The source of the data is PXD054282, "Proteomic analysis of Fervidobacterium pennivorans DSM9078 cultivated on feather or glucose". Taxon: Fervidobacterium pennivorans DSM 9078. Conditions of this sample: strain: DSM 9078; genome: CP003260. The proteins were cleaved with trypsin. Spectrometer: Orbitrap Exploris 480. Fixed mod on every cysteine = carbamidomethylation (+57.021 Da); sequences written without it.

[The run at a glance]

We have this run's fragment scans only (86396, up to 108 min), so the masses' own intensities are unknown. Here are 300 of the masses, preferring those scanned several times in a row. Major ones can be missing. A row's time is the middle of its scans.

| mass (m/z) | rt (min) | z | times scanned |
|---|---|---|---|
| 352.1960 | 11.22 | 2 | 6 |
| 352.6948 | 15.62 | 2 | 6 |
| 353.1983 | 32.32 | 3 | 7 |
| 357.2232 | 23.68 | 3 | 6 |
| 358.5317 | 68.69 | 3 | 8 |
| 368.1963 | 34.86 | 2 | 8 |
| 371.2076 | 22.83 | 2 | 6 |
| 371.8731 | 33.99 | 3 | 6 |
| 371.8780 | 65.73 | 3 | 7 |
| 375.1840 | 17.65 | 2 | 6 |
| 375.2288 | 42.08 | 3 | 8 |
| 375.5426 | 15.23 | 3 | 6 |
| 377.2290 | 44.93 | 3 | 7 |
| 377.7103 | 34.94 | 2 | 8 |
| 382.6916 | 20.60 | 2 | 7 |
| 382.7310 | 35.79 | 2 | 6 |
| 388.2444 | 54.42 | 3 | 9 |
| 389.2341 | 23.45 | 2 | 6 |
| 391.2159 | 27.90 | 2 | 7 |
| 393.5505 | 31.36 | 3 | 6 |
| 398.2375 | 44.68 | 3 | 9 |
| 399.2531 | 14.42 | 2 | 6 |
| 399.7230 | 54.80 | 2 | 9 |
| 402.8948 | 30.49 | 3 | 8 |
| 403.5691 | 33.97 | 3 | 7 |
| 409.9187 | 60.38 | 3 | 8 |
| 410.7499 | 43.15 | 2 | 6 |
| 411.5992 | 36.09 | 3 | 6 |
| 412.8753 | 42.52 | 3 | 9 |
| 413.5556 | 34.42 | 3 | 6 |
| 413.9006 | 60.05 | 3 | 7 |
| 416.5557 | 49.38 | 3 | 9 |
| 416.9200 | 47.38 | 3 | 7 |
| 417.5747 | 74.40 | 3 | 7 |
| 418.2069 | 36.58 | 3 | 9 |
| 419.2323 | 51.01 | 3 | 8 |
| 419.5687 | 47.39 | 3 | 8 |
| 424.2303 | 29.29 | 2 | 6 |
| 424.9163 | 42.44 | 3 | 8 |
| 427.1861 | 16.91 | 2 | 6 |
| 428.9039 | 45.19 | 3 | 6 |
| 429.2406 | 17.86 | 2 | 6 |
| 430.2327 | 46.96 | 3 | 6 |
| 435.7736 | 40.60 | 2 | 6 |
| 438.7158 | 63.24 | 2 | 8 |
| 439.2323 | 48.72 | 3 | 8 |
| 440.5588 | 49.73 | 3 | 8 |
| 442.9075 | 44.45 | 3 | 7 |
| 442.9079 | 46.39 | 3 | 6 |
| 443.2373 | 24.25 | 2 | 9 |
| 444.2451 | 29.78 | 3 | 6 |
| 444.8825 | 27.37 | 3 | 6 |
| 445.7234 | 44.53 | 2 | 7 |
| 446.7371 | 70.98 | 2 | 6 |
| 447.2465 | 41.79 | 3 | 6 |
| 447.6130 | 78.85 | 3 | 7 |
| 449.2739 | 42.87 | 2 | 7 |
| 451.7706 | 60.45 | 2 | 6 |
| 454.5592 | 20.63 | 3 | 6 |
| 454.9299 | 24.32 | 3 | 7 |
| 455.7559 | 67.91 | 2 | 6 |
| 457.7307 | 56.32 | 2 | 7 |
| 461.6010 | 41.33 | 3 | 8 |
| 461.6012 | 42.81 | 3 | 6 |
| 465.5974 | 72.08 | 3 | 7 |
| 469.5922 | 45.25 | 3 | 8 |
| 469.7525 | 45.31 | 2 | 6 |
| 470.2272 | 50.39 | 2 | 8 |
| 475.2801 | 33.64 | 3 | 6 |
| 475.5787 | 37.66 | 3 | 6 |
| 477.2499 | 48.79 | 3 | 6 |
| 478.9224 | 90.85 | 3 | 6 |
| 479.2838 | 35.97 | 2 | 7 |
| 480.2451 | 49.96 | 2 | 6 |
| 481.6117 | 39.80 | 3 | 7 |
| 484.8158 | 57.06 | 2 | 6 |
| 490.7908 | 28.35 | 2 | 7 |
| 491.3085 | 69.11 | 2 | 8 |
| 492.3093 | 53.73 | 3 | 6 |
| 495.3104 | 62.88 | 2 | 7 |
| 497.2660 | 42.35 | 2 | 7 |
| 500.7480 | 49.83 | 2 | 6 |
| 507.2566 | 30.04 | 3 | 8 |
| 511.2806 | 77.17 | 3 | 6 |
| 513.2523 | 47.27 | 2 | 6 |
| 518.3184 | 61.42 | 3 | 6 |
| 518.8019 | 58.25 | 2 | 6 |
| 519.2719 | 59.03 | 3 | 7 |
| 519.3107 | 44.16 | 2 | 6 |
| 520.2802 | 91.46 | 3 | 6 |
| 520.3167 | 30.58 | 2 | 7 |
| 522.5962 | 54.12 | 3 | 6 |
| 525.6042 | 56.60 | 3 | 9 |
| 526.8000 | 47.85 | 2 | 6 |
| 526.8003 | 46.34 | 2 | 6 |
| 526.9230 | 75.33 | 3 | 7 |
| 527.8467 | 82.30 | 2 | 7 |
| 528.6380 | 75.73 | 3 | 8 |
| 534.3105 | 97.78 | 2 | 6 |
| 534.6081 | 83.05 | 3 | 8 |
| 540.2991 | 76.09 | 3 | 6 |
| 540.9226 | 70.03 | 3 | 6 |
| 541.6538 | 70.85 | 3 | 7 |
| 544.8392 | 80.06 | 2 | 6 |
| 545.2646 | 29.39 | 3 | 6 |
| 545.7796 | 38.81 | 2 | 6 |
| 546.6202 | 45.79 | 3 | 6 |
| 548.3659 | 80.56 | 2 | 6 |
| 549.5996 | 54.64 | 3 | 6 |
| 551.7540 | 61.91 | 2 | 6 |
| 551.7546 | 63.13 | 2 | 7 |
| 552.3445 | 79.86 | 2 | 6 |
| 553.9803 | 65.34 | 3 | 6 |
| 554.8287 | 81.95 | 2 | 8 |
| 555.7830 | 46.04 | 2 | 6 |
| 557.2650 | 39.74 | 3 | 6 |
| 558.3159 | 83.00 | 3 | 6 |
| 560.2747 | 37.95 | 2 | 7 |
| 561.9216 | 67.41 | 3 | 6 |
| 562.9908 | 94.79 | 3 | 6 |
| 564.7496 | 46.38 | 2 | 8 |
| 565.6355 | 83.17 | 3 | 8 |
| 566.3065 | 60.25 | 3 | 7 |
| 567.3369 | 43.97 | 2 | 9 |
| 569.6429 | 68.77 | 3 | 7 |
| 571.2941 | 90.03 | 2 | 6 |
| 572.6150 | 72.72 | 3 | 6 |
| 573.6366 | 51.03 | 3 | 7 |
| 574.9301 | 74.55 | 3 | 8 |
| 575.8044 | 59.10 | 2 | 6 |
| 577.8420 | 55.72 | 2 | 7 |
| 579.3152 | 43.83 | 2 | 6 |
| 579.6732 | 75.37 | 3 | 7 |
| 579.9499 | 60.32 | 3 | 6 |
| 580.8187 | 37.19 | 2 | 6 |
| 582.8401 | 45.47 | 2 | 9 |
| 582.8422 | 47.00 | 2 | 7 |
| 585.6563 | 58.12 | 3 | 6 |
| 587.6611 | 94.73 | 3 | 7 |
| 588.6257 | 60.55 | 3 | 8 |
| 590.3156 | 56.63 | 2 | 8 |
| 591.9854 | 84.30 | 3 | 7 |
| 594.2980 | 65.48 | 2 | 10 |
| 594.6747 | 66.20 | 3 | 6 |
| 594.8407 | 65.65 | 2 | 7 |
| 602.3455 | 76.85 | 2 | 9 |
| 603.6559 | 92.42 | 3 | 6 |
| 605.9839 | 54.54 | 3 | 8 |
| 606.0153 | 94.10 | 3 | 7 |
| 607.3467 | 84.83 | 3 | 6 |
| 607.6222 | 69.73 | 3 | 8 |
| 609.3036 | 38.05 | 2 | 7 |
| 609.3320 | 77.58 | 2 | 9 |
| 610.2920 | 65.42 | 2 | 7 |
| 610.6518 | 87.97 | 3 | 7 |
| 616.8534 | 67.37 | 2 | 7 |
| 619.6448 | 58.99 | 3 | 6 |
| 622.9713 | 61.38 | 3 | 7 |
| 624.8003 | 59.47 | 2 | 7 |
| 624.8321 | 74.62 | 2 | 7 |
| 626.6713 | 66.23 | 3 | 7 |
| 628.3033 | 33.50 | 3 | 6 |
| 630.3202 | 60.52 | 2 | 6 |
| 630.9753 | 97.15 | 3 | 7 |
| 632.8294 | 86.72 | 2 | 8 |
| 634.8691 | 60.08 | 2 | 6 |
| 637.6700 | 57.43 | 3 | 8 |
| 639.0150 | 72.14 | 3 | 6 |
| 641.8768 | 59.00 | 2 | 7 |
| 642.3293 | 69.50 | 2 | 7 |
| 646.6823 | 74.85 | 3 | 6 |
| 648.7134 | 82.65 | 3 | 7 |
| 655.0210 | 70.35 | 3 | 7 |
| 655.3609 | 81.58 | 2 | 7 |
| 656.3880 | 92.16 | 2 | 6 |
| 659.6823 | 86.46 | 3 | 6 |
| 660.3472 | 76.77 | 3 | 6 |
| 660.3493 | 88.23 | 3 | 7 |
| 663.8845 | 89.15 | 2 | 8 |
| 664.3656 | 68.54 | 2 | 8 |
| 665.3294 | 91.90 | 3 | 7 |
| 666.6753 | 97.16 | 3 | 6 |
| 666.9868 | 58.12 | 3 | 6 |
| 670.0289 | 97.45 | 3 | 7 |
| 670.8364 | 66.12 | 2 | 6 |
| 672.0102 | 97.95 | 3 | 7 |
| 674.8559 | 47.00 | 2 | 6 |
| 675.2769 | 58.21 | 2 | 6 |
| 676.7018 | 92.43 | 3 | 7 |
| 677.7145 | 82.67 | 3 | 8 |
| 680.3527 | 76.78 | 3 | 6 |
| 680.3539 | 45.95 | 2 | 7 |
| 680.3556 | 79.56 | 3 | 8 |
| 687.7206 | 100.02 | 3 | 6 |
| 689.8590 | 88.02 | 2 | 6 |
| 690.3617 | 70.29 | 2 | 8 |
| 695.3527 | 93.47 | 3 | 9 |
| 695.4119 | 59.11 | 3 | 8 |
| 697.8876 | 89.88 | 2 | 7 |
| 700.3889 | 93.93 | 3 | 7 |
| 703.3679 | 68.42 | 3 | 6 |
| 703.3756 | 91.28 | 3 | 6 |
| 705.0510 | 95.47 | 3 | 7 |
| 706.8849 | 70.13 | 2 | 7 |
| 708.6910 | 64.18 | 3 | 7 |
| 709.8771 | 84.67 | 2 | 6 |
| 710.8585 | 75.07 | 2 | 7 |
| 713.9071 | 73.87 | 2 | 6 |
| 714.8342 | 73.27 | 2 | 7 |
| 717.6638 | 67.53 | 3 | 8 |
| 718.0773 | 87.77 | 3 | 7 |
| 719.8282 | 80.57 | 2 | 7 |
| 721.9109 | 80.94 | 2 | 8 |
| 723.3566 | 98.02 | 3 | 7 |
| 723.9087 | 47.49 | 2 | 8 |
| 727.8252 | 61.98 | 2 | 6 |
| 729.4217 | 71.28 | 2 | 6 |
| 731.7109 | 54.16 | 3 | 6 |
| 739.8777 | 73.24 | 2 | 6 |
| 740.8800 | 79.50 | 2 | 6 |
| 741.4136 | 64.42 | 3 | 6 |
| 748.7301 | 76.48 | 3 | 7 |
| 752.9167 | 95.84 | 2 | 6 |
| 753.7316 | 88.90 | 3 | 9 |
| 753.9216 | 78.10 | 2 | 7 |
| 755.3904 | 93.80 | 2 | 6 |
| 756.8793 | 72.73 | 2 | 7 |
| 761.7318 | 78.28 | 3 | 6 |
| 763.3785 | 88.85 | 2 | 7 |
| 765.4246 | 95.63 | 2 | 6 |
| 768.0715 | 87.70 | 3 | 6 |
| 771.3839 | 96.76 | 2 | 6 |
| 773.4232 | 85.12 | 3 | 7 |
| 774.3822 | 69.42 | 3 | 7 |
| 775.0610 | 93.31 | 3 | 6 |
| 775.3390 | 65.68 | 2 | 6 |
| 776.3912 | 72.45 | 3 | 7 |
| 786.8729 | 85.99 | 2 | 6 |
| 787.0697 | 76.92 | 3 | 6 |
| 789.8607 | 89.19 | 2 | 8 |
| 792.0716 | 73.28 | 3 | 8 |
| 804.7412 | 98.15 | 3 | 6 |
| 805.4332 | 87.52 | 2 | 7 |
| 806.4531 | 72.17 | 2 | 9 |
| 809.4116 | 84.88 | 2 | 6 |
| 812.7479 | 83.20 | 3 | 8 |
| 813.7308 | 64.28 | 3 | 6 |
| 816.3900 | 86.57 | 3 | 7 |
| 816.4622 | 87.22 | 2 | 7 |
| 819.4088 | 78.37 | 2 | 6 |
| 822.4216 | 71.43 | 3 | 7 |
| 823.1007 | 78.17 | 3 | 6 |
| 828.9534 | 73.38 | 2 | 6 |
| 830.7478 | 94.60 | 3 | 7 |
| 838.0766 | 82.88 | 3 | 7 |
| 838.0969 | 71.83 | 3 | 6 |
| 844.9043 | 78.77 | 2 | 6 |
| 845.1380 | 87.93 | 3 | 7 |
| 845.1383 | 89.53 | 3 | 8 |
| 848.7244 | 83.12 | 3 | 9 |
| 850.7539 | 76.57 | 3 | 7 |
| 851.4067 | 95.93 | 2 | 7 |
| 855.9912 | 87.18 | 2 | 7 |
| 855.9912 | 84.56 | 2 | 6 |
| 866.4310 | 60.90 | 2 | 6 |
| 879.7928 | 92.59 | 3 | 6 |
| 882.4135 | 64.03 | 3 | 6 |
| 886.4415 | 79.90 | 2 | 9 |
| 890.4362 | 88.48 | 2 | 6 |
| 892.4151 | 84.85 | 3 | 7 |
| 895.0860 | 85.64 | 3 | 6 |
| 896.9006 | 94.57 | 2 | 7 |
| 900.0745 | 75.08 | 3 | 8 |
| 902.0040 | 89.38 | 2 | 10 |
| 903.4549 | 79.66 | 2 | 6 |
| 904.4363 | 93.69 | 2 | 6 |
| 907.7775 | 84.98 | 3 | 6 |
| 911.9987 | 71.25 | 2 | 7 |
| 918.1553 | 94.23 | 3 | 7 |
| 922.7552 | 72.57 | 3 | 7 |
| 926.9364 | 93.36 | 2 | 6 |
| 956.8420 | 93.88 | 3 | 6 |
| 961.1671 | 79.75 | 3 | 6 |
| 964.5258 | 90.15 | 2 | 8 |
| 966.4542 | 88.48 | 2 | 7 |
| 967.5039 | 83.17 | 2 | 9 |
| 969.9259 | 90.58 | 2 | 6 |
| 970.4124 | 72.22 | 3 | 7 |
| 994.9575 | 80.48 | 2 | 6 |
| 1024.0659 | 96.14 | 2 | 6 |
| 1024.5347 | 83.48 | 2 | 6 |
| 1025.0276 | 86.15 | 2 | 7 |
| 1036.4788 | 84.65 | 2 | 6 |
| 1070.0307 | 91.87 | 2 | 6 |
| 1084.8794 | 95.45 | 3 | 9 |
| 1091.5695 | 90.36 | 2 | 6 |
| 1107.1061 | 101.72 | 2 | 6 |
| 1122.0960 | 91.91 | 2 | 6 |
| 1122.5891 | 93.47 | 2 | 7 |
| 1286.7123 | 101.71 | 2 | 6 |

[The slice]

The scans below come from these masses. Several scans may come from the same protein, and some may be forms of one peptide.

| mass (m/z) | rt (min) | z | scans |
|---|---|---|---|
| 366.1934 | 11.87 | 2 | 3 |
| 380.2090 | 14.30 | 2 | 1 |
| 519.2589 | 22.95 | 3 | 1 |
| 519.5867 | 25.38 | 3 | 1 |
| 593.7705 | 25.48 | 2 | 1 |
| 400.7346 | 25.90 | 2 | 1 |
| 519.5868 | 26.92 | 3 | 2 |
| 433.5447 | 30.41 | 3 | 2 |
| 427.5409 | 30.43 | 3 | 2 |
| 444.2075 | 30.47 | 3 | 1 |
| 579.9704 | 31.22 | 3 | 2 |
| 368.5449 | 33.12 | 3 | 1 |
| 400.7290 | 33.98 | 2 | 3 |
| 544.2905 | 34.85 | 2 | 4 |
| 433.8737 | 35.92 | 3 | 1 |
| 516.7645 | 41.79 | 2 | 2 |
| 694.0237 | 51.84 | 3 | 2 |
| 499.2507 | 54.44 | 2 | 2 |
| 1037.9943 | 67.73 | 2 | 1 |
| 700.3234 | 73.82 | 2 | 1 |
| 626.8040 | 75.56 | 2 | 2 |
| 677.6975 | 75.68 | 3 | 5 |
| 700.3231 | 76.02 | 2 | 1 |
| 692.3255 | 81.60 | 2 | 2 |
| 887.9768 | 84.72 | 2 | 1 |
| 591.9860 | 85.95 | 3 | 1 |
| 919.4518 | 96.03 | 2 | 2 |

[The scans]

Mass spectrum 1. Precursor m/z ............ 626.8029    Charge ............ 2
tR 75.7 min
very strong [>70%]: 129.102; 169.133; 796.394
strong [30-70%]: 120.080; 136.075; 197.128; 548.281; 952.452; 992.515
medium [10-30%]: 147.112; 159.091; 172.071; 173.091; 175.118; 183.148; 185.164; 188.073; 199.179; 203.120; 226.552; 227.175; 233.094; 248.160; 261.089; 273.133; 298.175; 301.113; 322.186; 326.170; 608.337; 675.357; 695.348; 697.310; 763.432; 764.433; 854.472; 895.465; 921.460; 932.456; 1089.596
Identified fragments:
175.118 y1
322.186 y2
548.281 y4
695.348 y5
796.394 y6
895.465 y7
992.515 y8
261.089 b2
233.094 a2
298.175 internal PVT
326.170 internal EPV
120.080 immonium F
Sequence: MEPVTFPEFR
P(correct): 99%

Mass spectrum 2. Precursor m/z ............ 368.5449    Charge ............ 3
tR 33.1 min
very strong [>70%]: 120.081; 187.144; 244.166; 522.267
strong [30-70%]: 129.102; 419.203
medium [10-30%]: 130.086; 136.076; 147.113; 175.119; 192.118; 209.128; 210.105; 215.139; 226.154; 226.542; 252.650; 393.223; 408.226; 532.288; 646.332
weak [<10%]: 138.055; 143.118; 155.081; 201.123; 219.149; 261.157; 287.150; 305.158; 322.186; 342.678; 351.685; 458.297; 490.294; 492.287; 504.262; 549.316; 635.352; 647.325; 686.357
Identified fragments:
147.113 y1
244.166 y2
458.297 y4
419.203 b3
210.105 b3++
532.288 b4
646.332 b5
129.102 y1-H2O
130.086 y1-NH3
226.154 y2-H2O
287.150 b2-NH3
120.081 immonium F
Sequence: FRDLNTLPK
P(correct): 99%

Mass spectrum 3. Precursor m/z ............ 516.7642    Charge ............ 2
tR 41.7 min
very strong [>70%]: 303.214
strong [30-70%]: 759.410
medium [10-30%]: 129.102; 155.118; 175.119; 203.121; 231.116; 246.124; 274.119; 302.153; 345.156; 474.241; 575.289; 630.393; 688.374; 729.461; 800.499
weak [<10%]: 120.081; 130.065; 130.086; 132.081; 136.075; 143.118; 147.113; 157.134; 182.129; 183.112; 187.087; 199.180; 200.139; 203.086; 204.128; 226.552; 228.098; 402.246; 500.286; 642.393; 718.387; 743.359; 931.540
Identified fragments:
175.119 y1
474.241 y5
575.289 y6
688.374 y7
759.410 y8
274.119 b2
345.156 b3
246.124 a2
Sequence: SWALTGANGR
P(correct): 99%

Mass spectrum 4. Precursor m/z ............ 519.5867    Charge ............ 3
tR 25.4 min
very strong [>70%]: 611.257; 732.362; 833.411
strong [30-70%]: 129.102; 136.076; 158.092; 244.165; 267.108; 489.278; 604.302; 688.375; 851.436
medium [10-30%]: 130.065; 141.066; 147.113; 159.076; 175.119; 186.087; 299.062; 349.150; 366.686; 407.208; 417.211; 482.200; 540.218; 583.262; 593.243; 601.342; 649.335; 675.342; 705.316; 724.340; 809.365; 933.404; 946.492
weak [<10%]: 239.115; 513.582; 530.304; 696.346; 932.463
Identified fragments:
147.113 y1
489.278 y4
604.302 y5
675.342 y6
732.362 y7
366.686 y7++
833.411 y8
417.211 y8++
946.492 y9
267.108 b2
540.218 b4
611.257 b5
724.340 b6
129.102 y1-H2O
593.243 b5-H2O
239.115 a2
583.262 a5
696.346 a6
513.582 parent-H2O+++
141.066 internal TG-H2O
159.076 internal TG
Sequence: HESWALTGAN(+0.98)GREK
P(correct): 99%

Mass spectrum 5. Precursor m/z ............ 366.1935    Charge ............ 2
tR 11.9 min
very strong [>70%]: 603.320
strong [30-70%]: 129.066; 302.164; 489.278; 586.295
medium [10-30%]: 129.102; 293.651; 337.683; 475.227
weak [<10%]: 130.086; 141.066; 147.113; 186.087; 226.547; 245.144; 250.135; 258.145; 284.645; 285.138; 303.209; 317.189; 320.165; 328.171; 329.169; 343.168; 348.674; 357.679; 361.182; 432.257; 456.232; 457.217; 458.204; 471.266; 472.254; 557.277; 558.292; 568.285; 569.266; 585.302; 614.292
Identified fragments:
147.113 y1
432.257 y3
489.278 y4
245.144 y4++
603.320 y5
302.164 y5++
337.683 y6++
129.066 b2
456.232 b5
129.102 y1-H2O
130.086 y1-NH3
258.145 y2-H2O
471.266 y4-H2O
472.254 y4-NH3
586.295 y5-NH3
293.651 y5-NH3++
329.169 y6-NH3++
357.679 parent-NH3++
186.087 internal AN
328.171 internal NGR
457.217 internal NGRE
Sequence: GANGREK
P(correct): 99%

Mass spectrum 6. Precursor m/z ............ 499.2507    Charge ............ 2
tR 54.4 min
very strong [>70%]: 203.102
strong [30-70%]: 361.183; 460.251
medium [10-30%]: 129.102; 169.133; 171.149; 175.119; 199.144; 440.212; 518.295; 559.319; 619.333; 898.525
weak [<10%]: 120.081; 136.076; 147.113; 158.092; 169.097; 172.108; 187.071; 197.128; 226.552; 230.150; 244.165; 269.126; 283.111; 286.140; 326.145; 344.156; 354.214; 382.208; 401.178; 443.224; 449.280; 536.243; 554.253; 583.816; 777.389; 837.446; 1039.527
Identified fragments:
203.102 y2
269.126 b4
382.208 b5
554.253 b7
536.243 b7-H2O
777.389 b9-H2O
354.214 a5
286.140 internal LGD
440.212 internal PGLGD
Sequence: GGPGLGDIQPS
P(correct): 85%
Could also be: other 15%

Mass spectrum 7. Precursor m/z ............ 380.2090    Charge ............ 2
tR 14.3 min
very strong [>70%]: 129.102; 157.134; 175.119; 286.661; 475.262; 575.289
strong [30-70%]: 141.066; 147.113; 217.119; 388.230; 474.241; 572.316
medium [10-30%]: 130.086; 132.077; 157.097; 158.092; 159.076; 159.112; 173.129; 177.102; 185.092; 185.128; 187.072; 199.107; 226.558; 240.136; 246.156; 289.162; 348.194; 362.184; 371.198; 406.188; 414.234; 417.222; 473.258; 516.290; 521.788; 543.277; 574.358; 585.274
Relative to scan 3, this peptide measures about 273.11 Da lighter. The peaks in common include that scan's y1, y5 and y6.
Identified fragments:
175.119 y1
417.222 y4
474.241 y5
575.289 y6
185.128 b2
414.234 b5
158.092 y1-NH3
157.134 a2
Sequence: ALTGANGR
P(correct): 98%

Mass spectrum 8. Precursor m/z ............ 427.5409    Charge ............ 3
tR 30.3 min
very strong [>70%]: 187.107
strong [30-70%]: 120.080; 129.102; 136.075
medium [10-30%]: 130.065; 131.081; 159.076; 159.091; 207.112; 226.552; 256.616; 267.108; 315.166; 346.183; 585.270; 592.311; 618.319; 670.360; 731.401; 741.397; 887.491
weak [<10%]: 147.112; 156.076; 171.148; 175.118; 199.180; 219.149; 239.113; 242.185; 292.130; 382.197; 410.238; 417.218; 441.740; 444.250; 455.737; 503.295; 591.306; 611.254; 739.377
Against scan 4, the neutral mass is about 276.14 Da lighter. Recurring here: that scan's b2 and b5. Shifted by that mass: that scan's y9 to 670.360 (y7 here).
Identified fragments:
175.118 y1
346.183 y3
417.218 y4
670.360 y7
741.397 y8
267.108 b2
611.254 b5
239.113 a2
159.091 immonium W
Sequence: HESWALT(-18.01)GANGR
P(correct): 85%
Could also be: other 15%

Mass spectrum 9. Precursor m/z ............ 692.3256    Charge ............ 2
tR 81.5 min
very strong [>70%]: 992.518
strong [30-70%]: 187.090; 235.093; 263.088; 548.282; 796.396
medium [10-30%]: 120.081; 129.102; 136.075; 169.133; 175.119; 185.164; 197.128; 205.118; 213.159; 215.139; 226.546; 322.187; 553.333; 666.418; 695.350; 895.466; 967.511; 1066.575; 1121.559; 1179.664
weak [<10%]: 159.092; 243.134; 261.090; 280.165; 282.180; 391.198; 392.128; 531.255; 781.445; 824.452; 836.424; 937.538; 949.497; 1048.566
Relative to scan 1, the neutral mass is about 131.05 Da heavier. Shared peaks include scan 1's y1, y2, y4, y5, y6, y7 and y8. Moved by the same mass: scan 1's b2 to 392.128 (b3 here).
Identified fragments:
175.119 y1
322.187 y2
548.282 y4
695.350 y5
796.396 y6
895.466 y7
992.518 y8
1121.559 y9
263.088 b2
392.128 b3
531.255 y4-NH3
235.093 a2
169.133 internal PV-CO
197.128 internal PV
261.090 internal ME
120.081 immonium F
Sequence: MMEPVTFPEFR
P(correct): 99%

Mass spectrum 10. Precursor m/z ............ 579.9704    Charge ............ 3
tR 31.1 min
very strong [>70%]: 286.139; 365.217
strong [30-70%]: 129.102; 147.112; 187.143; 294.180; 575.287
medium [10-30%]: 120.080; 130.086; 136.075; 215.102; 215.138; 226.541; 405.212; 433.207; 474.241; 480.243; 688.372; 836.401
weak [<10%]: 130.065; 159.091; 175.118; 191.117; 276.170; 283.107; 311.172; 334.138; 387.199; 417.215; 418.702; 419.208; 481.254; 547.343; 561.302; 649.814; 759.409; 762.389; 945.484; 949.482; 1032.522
Compared with scan 3, this peptide measures about 705.38 Da heavier. Recurring here: scan 3's y1, y5, y6, y7 and y8.
Identified fragments:
175.118 y1
417.215 y4
474.241 y5
575.287 y6
688.372 y7
759.409 y8
945.484 y9
1032.522 y10
649.814 y12++
762.389 y14++
215.138 b2
294.180 b3-H2O
187.143 a2
159.091 immonium W
Sequence: TLPKHESWALTGANGR
P(correct): 99%

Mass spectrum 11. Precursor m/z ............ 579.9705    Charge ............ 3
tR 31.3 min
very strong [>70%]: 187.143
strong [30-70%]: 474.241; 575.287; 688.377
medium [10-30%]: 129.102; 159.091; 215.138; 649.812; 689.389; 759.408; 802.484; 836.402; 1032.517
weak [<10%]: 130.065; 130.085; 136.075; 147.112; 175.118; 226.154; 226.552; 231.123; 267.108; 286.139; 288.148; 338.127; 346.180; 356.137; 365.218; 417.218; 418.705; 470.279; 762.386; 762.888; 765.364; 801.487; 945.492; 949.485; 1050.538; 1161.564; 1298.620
The same precursor as scan 10 and at about the same time. Shared peaks include that scan's y5, y6, y7, y8, y9, y10, y12++ and y14++.
Identified fragments:
175.118 y1
346.180 y3
417.218 y4
474.241 y5
575.287 y6
288.148 y6++
688.377 y7
759.408 y8
945.492 y9
1032.517 y10
1161.564 y11
1298.620 y12
649.812 y12++
762.386 y14++
215.138 b2
1050.538 b9
187.143 a2
226.154 internal PK
267.108 internal HE
765.364 internal PKHESW
159.091 immonium W
762.888 y14++ isotope
Sequence: TLPKHESWALTGANGR
P(correct): 99%

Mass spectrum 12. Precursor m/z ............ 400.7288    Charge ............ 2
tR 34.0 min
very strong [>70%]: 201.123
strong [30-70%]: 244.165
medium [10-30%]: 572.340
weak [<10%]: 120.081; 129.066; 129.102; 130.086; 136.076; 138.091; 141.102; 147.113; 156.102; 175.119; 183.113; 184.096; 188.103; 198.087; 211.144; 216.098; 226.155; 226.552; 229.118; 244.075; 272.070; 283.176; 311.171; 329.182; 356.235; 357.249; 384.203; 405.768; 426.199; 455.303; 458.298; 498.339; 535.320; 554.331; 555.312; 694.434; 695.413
Compared with scan 2, this peptide measures about 303.17 Da lighter. The peaks in common include scan 2's y1, y2 and y4. Moved by the same mass: that scan's b4 to 229.118 (b2 here).
Identified fragments:
147.113 y1
244.165 y2
357.249 y3
458.298 y4
572.340 y5
229.118 b2
129.102 y1-H2O
130.086 y1-NH3
226.155 y2-H2O
554.331 y5-H2O
555.312 y5-NH3
426.199 b4-H2O
201.123 a2
188.103 internal NT-CO
198.087 internal NT-H2O
211.144 internal LP
216.098 internal NT
311.171 internal LNT-H2O
329.182 internal LNT
Sequence: DLNTLPK
P(correct): 99%

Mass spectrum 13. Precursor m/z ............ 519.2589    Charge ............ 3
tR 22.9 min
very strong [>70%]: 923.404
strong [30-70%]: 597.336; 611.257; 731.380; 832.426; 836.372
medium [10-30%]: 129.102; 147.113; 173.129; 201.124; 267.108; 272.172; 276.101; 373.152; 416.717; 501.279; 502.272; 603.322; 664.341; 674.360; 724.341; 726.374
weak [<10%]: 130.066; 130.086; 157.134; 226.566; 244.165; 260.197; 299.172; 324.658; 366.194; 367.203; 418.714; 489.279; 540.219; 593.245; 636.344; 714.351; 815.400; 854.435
Against scan 4, the neutral mass is about 0.98 Da lighter. The peaks in common include that scan's b2, b4, b5, b6, y1 and y4. Shifted by that mass, divided by the ion's charge: scan 4's y5 to 603.322, y6 to 674.360, y7 to 731.380, y7++ to 366.194, y8 to 832.426.
Identified fragments:
147.113 y1
489.279 y4
603.322 y5
674.360 y6
731.380 y7
366.194 y7++
832.426 y8
416.717 y8++
267.108 b2
540.219 b4
611.257 b5
724.341 b6
129.102 y1-H2O
130.086 y1-NH3
130.066 y2-NH3++
714.351 y7-NH3
815.400 y8-NH3
593.245 b5-H2O
Sequence: HESWALTGANGREK
P(correct): 99%

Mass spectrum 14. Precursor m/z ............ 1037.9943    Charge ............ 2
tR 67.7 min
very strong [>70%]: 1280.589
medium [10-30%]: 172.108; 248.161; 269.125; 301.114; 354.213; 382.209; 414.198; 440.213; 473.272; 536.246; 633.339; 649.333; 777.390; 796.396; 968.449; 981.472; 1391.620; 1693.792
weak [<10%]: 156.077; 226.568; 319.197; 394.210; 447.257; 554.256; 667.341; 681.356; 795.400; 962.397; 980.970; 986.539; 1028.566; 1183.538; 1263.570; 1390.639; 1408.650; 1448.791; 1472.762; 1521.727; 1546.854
Relative to scan 6, this peptide measures about 1077.49 Da heavier. Shared peaks include that scan's b4, b5 and b7. Shifted by that mass: that scan's y2 to 1280.589 (y11 here).
Identified fragments:
248.161 y2
319.197 y3
447.257 y4
633.339 y5
796.396 y6
968.449 y8
1183.538 y10
1280.589 y11
1408.650 y12
1521.727 y13
1693.792 y15
980.970 y18++
269.125 b4
382.209 b5
554.256 b7
667.341 b8
795.400 b9
1263.570 y11-NH3
1390.639 y12-H2O
1391.620 y12-NH3
536.246 b7-H2O
649.333 b8-H2O
777.390 b9-H2O
354.213 a5
301.114 internal QGD
414.198 internal GDIQ
440.213 internal PGLGD
981.472 y18++ isotope
Sequence: GGPGLGDIQPSQGDYWQATK
P(correct): 99%

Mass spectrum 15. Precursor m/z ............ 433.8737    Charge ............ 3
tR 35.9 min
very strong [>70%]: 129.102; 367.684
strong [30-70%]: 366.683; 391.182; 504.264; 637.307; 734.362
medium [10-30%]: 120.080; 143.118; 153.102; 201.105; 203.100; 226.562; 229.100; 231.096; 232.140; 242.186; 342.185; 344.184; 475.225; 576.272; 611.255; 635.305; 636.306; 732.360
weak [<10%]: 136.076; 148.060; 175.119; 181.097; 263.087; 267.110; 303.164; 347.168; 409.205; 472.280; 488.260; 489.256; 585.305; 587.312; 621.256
Against scan 4, the neutral mass is about 257.14 Da lighter. Recurring here: scan 4's b2 and b5. Shifted by that mass: that scan's y4 to 232.140 (y2 here), y5 to 347.168 (y3 here), y7 to 475.225 (y5 here), y8 to 576.272 (y6 here).
Identified fragments:
175.119 y1
232.140 y2
347.168 y3
475.225 y5
576.272 y6
267.110 b2
611.255 b5
Sequence: HESWALTGAN(+0.98)GR
P(correct): 90%

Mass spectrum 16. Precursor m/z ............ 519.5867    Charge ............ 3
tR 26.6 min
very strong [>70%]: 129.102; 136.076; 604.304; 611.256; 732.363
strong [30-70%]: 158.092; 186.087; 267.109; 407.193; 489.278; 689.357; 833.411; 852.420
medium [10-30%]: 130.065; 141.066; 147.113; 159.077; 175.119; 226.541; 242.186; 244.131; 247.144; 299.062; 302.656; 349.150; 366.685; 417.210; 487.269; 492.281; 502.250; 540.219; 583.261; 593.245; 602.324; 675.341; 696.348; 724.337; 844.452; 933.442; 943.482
Same precursor as scan 4. Recurring here: that scan's y1, y4, y5, y6, y7, y7++, y8 and y8++.
Identified fragments:
147.113 y1
489.278 y4
604.304 y5
302.656 y5++
675.341 y6
732.363 y7
366.685 y7++
833.411 y8
417.210 y8++
267.109 b2
540.219 b4
611.256 b5
724.337 b6
129.102 y1-H2O
593.245 b5-H2O
583.261 a5
696.348 a6
141.066 internal TG-H2O
159.077 internal TG
Sequence: HESWALTGAN(+0.98)GREK
P(correct): 99%

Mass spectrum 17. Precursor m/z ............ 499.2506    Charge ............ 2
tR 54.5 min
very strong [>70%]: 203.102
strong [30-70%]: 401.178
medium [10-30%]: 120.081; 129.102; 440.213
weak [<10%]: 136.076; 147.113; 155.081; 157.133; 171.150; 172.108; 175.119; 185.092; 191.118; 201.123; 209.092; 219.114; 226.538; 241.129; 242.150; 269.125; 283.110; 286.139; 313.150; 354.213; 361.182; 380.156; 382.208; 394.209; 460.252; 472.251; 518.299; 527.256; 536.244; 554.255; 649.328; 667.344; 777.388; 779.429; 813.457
Same precursor as scan 6 and at about the same time. Recurring here: scan 6's b4, b5, b7 and y2.
Identified fragments:
203.102 y2
269.125 b4
382.208 b5
554.255 b7
667.344 b8
185.092 y2-H2O
313.150 y3-H2O
536.244 b7-H2O
649.328 b8-H2O
777.388 b9-H2O
241.129 a4
354.213 a5
286.139 internal LGD
440.213 internal PGLGD
Sequence: GGPGLGDIQPS
P(correct): 99%

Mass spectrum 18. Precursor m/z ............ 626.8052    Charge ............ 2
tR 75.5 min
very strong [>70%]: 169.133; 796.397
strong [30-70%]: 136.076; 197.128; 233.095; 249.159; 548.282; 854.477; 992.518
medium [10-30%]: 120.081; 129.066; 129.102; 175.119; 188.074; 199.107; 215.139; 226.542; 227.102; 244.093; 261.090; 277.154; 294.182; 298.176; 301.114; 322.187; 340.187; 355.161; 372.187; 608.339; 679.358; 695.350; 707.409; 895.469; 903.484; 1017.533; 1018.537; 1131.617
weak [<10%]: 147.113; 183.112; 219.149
The same precursor as scan 1 and at about the same time. Shared peaks include scan 1's b2, y1, y2, y4, y5, y6, y7 and y8.
Identified fragments:
175.119 y1
322.187 y2
548.282 y4
695.350 y5
796.397 y6
895.469 y7
992.518 y8
261.090 b2
233.095 a2
298.176 internal PVT
120.081 immonium F
Sequence: MEPVTFPEFR
P(correct): 99%

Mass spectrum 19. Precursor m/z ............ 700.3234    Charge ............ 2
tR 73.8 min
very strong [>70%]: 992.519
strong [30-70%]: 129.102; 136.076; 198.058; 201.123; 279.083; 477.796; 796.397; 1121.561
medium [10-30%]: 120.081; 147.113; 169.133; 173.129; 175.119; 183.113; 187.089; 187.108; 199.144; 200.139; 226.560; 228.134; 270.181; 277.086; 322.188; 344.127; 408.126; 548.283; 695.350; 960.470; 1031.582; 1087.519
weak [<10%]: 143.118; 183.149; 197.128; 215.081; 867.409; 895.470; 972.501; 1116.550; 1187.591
Identified fragments:
175.119 y1
322.188 y2
548.283 y4
695.350 y5
796.397 y6
895.470 y7
992.519 y8
1121.561 y9
279.083 b2
408.126 b3
344.127 b3-CH4SO
169.133 internal PV-CO
173.129 internal VT-CO
183.113 internal VT-H2O
197.128 internal PV
201.123 internal VT
277.086 internal M(+15.99)E
120.081 immonium F
Sequence: MM(+15.99)EPVTFPEFR
P(correct): 50%
Could also be: M(+15.99)MEPVTFPEFR 50%

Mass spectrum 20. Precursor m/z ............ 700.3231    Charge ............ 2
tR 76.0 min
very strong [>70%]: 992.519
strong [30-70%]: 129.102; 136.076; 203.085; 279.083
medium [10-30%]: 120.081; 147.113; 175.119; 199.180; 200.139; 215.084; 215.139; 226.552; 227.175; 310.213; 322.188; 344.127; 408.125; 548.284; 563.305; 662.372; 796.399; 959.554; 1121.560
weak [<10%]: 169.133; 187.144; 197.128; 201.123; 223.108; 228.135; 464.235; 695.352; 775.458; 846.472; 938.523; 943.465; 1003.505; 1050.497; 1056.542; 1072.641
Compared with scan 9, this peptide measures about 15.99 Da heavier. The peaks in common include scan 9's y1, y2, y4, y5, y6, y8 and y9. Moved by the same mass: scan 9's b2 to 279.083, b3 to 408.125.
Identified fragments:
175.119 y1
322.188 y2
548.284 y4
695.352 y5
796.399 y6
992.519 y8
1121.560 y9
279.083 b2
408.125 b3
215.084 b2-CH4SO
344.127 b3-CH4SO
120.081 immonium F
Sequence: M(+15.99)MEPVTFPEFR
P(correct): 50%
Could also be: MM(+15.99)EPVTFPEFR 45%

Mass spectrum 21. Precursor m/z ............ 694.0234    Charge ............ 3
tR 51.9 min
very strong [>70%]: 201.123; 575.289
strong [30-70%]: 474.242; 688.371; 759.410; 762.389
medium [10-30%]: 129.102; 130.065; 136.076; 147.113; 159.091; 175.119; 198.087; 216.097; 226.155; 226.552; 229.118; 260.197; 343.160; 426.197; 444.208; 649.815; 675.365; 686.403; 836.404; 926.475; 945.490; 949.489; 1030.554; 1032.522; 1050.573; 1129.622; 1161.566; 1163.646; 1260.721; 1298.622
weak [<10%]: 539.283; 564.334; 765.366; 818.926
Compared with scan 11, this peptide measures about 342.16 Da heavier. Recurring here: scan 11's y7, y8, y9, y10, y11, y12, y12++ and y14++.
Identified fragments:
175.119 y1
474.242 y5
575.289 y6
688.371 y7
759.410 y8
945.490 y9
1032.522 y10
1161.566 y11
1298.622 y12
649.815 y12++
762.389 y14++
818.926 y15++
926.475 y17++
229.118 b2
343.160 b3
444.208 b4
426.197 b4-H2O
539.283 b5-H2O
201.123 a2
198.087 internal NT-H2O
216.097 internal NT
226.155 internal PK
765.366 internal PKHESW
159.091 immonium W
Sequence: DLNTLPKHESWALTGANGR
P(correct): 99%

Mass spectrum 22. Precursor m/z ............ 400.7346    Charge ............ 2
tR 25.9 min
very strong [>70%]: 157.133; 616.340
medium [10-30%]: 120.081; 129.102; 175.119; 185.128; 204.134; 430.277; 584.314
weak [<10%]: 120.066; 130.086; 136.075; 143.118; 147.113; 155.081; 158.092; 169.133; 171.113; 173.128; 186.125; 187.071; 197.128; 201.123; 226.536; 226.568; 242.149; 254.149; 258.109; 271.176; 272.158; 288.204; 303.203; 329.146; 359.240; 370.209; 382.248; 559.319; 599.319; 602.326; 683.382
Identified fragments:
175.119 y1
288.204 y2
359.240 y3
430.277 y4
559.319 y5
616.340 y6
185.128 b2
242.149 b3
158.092 y1-NH3
271.176 y2-NH3
599.319 y6-NH3
157.133 a2
143.118 internal IG-CO
171.113 internal IG
187.071 internal GE
258.109 internal GEA
329.146 internal GEAA
Sequence: AIGEAAIR
P(correct): 99%

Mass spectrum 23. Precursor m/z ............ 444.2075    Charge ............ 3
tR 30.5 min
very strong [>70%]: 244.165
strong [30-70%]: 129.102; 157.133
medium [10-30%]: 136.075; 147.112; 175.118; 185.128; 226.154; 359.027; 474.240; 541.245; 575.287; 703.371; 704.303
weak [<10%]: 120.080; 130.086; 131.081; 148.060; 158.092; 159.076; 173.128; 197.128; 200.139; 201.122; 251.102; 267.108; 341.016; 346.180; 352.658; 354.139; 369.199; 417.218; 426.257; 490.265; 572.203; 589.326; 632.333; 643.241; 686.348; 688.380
Compared with scan 8, the neutral mass is about 50.00 Da heavier. The peaks in common include that scan's b2, y1, y3 and y4.
Identified fragments:
175.118 y1
346.180 y3
417.218 y4
474.240 y5
575.287 y6
688.380 y7
267.108 b2
354.139 b3
572.203 b4
643.241 b5
158.092 y1-NH3
Sequence: HESW(+31.99)ALTGANGR
P(correct): 90%

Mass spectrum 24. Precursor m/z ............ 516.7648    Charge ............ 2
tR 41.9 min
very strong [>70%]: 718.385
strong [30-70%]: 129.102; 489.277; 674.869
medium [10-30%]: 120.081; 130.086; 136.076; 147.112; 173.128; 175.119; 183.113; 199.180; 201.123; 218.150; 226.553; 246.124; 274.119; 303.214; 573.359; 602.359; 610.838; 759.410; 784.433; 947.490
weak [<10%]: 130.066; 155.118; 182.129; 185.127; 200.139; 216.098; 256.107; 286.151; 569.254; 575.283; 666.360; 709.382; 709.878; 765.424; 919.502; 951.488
Same precursor as scan 3 and at about the same time. The peaks in common include that scan's b2, y1, y6 and y8.
Identified fragments:
175.119 y1
575.283 y6
759.410 y8
274.119 b2
256.107 b2-H2O
246.124 a2
Sequence: SWALTGANGR
P(correct): 55%
Could also be: other 45%

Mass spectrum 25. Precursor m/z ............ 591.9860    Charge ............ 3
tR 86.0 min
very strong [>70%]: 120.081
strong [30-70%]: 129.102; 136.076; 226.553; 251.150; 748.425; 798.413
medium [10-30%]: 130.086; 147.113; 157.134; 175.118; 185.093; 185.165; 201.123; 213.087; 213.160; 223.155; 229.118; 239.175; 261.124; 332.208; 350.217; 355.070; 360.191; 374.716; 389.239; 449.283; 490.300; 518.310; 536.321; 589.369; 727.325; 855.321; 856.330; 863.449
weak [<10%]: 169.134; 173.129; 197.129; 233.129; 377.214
Identified fragments:
147.113 y1
389.239 y3
748.425 y6
374.716 y6++
863.449 y7
251.150 b2
350.217 b3
449.283 b4
536.321 b5
798.413 b7
129.102 y1-H2O
130.086 y1-NH3
332.208 b3-H2O
518.310 b5-H2O
223.155 a2
185.093 internal DP-CO
185.165 internal IV-CO
201.123 internal DI-CO
213.087 internal DP
213.160 internal IV
229.118 internal DI
233.129 internal PY-CO
261.124 internal PY
360.191 internal PYV
120.081 immonium F
136.076 immonium Y
Sequence: HIVVSFDIDPYVLEK
P(correct): 99%

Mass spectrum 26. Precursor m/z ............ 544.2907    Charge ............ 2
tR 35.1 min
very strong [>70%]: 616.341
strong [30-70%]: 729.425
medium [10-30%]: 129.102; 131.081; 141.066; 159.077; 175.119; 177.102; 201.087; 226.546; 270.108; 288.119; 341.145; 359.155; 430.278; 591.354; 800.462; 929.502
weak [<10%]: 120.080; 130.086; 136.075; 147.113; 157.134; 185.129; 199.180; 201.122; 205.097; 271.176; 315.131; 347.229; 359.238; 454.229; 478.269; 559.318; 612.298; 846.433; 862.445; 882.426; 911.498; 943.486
Compared with scan 22, the neutral mass is about 287.11 Da heavier. The peaks in common include that scan's y1, y3, y4, y5 and y6.
Identified fragments:
175.119 y1
359.238 y3
430.278 y4
559.318 y5
616.341 y6
729.425 y7
800.462 y8
929.502 y9
159.077 b2
288.119 b3
359.155 b4
271.176 y2-NH3
911.498 y9-H2O
141.066 b2-H2O
270.108 b3-H2O
341.145 b4-H2O
454.229 b5-H2O
131.081 a2
157.134 internal AI-CO
185.129 internal AI
201.087 internal EA
Sequence: GTEAIGEAAIR
P(correct): 99%
Likely also present: KKEISENNVIMSIK (3+, m/z 544.97): y1 147.113, y3 347.229, y4 478.269, y5 591.354, b8 943.486

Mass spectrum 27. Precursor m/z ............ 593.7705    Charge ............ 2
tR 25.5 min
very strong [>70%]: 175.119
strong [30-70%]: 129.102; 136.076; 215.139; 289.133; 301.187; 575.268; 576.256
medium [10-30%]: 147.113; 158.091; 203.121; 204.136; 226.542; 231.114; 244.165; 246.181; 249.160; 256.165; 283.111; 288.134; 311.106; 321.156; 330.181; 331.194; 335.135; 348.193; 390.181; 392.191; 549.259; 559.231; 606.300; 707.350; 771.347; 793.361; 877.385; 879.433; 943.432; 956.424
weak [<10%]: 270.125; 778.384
Identified fragments:
175.119 y1
793.361 y8
956.424 y9
231.114 b2
158.091 y1-NH3
576.256 y5-H2O
575.268 b6-H2O
203.121 a2
136.076 immonium Y
Sequence: MVYGAACTGTR
P(correct): 45%
Could also be: other 55%

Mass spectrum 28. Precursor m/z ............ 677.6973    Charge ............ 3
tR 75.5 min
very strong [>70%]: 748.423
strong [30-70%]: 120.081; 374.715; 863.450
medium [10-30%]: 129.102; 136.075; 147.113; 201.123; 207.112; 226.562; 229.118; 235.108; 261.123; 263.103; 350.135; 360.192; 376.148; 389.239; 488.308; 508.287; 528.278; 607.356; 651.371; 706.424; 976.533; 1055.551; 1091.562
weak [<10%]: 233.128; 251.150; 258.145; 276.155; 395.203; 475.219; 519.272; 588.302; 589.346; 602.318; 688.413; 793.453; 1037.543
Relative to scan 25, this peptide measures about 257.13 Da heavier. The peaks in common include that scan's y1, y3, y6, y6++ and y7. Shifted by that mass: scan 25's b2 to 508.287 (b4 here), b3 to 607.356 (b5 here), b4 to 706.424 (b6 here), b5 to 793.453 (b7 here), b7 to 1055.551 (b9 here).
Identified fragments:
147.113 y1
276.155 y2
389.239 y3
488.308 y4
651.371 y5
748.423 y6
374.715 y6++
863.450 y7
976.533 y8
1091.562 y9
258.145 b2
395.203 b3
508.287 b4
607.356 b5
706.424 b6
793.453 b7
1055.551 b9
528.278 b9++
129.102 y1-H2O
589.346 b5-H2O
688.413 b6-H2O
1037.543 b9-H2O
519.272 b9-H2O++
201.123 internal DI-CO
207.112 internal SF-CO
229.118 internal DI
233.128 internal PY-CO
235.108 internal SF
251.150 internal HI
261.123 internal PY
263.103 internal FD
350.135 internal SFD
360.192 internal PYV
376.148 internal DPY
475.219 internal DPYV
602.318 internal PYVLE
120.081 immonium F
136.075 immonium Y
Sequence: EKHIVVSFDIDPYVLEK
P(correct): 99%

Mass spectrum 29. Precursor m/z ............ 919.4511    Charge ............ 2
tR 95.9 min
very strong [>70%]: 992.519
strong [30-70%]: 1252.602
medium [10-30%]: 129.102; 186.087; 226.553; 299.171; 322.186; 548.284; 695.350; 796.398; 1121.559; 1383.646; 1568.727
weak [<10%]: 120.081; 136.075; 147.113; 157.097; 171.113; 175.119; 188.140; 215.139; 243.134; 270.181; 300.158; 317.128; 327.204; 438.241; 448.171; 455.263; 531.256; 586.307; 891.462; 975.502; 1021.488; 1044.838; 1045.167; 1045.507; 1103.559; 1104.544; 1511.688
Compared with scan 9, this peptide measures about 454.25 Da heavier. Shared peaks include scan 9's y1, y2, y4, y5, y6, y8 and y9.
Identified fragments:
175.119 y1
322.186 y2
548.284 y4
695.350 y5
796.398 y6
992.519 y8
1121.559 y9
1252.602 y10
1383.646 y11
1511.688 y12
1568.727 y13
157.097 b2
270.181 b3
327.204 b4
455.263 b5
586.307 b6
531.256 y4-NH3
975.502 y8-NH3
1103.559 y9-H2O
1104.544 y9-NH3
129.102 a2
171.113 internal IG
186.087 internal GQ
299.171 internal IGQ
317.128 internal GQM
448.171 internal GQMM
120.081 immonium F
Sequence: GVIGQMMEPVTFPEFR
P(correct): 99%

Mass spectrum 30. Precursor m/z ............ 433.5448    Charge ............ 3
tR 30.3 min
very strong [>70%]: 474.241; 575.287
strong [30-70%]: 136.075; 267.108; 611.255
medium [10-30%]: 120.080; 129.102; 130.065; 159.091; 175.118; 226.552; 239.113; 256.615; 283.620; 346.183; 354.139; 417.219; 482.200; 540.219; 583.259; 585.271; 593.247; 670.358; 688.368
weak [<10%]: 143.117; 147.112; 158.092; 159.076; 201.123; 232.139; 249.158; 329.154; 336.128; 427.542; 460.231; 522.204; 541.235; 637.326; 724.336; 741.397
Relative to scan 15, this peptide measures about 0.99 Da lighter. The peaks in common include scan 15's b2, b5, y1 and y2. Shifted by that mass: that scan's y3 to 346.183, y5 to 474.241, y6 to 575.287.
Identified fragments:
175.118 y1
232.139 y2
346.183 y3
417.219 y4
474.241 y5
575.287 y6
688.368 y7
267.108 b2
354.139 b3
540.219 b4
611.255 b5
724.336 b6
158.092 y1-NH3
329.154 y3-NH3
670.358 y7-H2O
741.397 y8-H2O
336.128 b3-H2O
522.204 b4-H2O
593.247 b5-H2O
239.113 a2
583.259 a5
427.542 parent-H2O+++
159.076 internal TG
159.091 immonium W
Sequence: HESWALTGANGR
P(correct): 99%

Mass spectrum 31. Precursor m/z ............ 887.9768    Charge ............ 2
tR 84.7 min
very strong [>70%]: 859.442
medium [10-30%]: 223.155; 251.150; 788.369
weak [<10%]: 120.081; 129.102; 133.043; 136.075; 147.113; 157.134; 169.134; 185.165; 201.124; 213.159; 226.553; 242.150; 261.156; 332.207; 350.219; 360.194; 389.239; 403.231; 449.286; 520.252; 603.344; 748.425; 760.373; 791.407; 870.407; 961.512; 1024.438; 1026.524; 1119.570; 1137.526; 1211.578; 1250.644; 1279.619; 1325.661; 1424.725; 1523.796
Identified fragments:
147.113 y1
389.239 y3
748.425 y6
1325.661 y11
1424.725 y12
1523.796 y13
251.150 b2
350.219 b3
449.286 b4
1026.524 b9
129.102 y1-H2O
332.207 b3-H2O
223.155 a2
360.194 internal PYV
120.081 immonium F
136.075 immonium Y
Sequence: HIVVSFDIDPYVLEK with an M+1 precursor
P(correct): 90%

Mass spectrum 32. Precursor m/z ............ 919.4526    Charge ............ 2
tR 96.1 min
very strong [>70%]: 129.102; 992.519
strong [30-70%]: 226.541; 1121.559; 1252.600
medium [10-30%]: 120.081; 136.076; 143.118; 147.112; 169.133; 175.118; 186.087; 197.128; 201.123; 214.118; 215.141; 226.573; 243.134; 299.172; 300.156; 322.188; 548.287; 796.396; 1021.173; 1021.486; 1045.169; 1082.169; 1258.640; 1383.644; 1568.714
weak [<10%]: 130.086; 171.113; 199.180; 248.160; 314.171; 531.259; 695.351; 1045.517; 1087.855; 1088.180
Same precursor as scan 29 and at about the same time. Shared peaks include scan 29's y4, y5, y6, y8, y9, y10, y11 and y13.
Identified fragments:
175.118 y1
322.188 y2
548.287 y4
695.351 y5
796.396 y6
992.519 y8
1121.559 y9
1252.600 y10
1383.644 y11
1568.714 y13
531.259 y4-NH3
129.102 a2
143.118 internal IG-CO
169.133 internal PV-CO
171.113 internal IG
186.087 internal GQ
197.128 internal PV
201.123 internal VT
299.172 internal IGQ
120.081 immonium F
Sequence: GVIGQMMEPVTFPEFR
P(correct): 99%

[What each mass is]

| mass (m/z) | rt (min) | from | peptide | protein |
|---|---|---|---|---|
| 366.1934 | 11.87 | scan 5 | GANGREK | 2-oxoacid:ferredoxin oxidoreductase, alpha subunit (H9UAE7) |
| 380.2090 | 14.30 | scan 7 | ALTGANGR | 2-oxoacid:ferredoxin oxidoreductase, alpha subunit (H9UAE7) |
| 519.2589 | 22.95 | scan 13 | HESWALTGANGREK | 2-oxoacid:ferredoxin oxidoreductase, alpha subunit (H9UAE7) |
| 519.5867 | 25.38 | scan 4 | HESWALTGAN(+0.98)GREK | 2-oxoacid:ferredoxin oxidoreductase, alpha subunit (H9UAE7) |
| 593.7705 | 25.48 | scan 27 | MVYGAACTGTR (only a guess) | 2-oxoacid:ferredoxin oxidoreductase, alpha subunit (H9UAE7), if the peptide is right |
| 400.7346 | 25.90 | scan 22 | AIGEAAIR | 2-oxoacid:ferredoxin oxidoreductase, alpha subunit (H9UAE7) |
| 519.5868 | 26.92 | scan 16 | HESWALTGAN(+0.98)GREK | 2-oxoacid:ferredoxin oxidoreductase, alpha subunit (H9UAE7) |
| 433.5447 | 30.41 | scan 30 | HESWALTGANGR | 2-oxoacid:ferredoxin oxidoreductase, alpha subunit (H9UAE7) |
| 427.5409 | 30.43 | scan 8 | HESWALT(-18.01)GANGR | 2-oxoacid:ferredoxin oxidoreductase, alpha subunit (H9UAE7) |
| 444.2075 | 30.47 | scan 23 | HESW(+31.99)ALTGANGR | 2-oxoacid:ferredoxin oxidoreductase, alpha subunit (H9UAE7) |
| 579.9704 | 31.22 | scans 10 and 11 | TLPKHESWALTGANGR | 2-oxoacid:ferredoxin oxidoreductase, alpha subunit (H9UAE7) |
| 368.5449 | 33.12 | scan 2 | FRDLNTLPK | 2-oxoacid:ferredoxin oxidoreductase, alpha subunit (H9UAE7) |
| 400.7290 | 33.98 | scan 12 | DLNTLPK | 2-oxoacid:ferredoxin oxidoreductase, alpha subunit (H9UAE7) |
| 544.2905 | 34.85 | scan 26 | GTEAIGEAAIR | 2-oxoacid:ferredoxin oxidoreductase, alpha subunit (H9UAE7) |
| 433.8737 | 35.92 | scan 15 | HESWALTGAN(+0.98)GR | 2-oxoacid:ferredoxin oxidoreductase, alpha subunit (H9UAE7) |
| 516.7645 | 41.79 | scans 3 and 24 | SWALTGANGR | 2-oxoacid:ferredoxin oxidoreductase, alpha subunit (H9UAE7) |
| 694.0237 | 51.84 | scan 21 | DLNTLPKHESWALTGANGR | 2-oxoacid:ferredoxin oxidoreductase, alpha subunit (H9UAE7) |
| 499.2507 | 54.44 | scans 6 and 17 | GGPGLGDIQPS | 2-oxoacid:ferredoxin oxidoreductase, alpha subunit (H9UAE7) |
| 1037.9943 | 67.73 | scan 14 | GGPGLGDIQPSQGDYWQATK | 2-oxoacid:ferredoxin oxidoreductase, alpha subunit (H9UAE7) |
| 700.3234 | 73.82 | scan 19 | MM(+15.99)EPVTFPEFR (site uncertain) | 2-oxoacid:ferredoxin oxidoreductase, alpha subunit (H9UAE7) |
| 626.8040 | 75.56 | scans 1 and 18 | MEPVTFPEFR | 2-oxoacid:ferredoxin oxidoreductase, alpha subunit (H9UAE7) |
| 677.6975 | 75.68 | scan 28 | EKHIVVSFDIDPYVLEK | 2-oxoacid:ferredoxin oxidoreductase, alpha subunit (H9UAE7) |
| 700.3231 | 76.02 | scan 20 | M(+15.99)MEPVTFPEFR (site uncertain) | 2-oxoacid:ferredoxin oxidoreductase, alpha subunit (H9UAE7) |
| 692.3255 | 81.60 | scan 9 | MMEPVTFPEFR | 2-oxoacid:ferredoxin oxidoreductase, alpha subunit (H9UAE7) |
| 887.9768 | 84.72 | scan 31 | HIVVSFDIDPYVLEK with an M+1 precursor | 2-oxoacid:ferredoxin oxidoreductase, alpha subunit (H9UAE7) |
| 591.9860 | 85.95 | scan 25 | HIVVSFDIDPYVLEK | 2-oxoacid:ferredoxin oxidoreductase, alpha subunit (H9UAE7) |
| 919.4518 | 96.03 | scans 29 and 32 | GVIGQMMEPVTFPEFR | 2-oxoacid:ferredoxin oxidoreductase, alpha subunit (H9UAE7) |

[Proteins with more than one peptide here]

- Scans 1, 2, 3, 4, 5, 6, 7, 8, 9, 10, 11, 12, 13, 14, 15, 16, 17, 18, 19, 20, 21, 22, 23, 25, 26, 28, 29, 30, 31 and 32: 18 peptides of 2-oxoacid:ferredoxin oxidoreductase, alpha subunit (Ferpe_0349, H9UAE7). These scans cover residues 9-19, 108-127 and 171-222 of its 353 residues. Scans 24 and 27 may belong here too.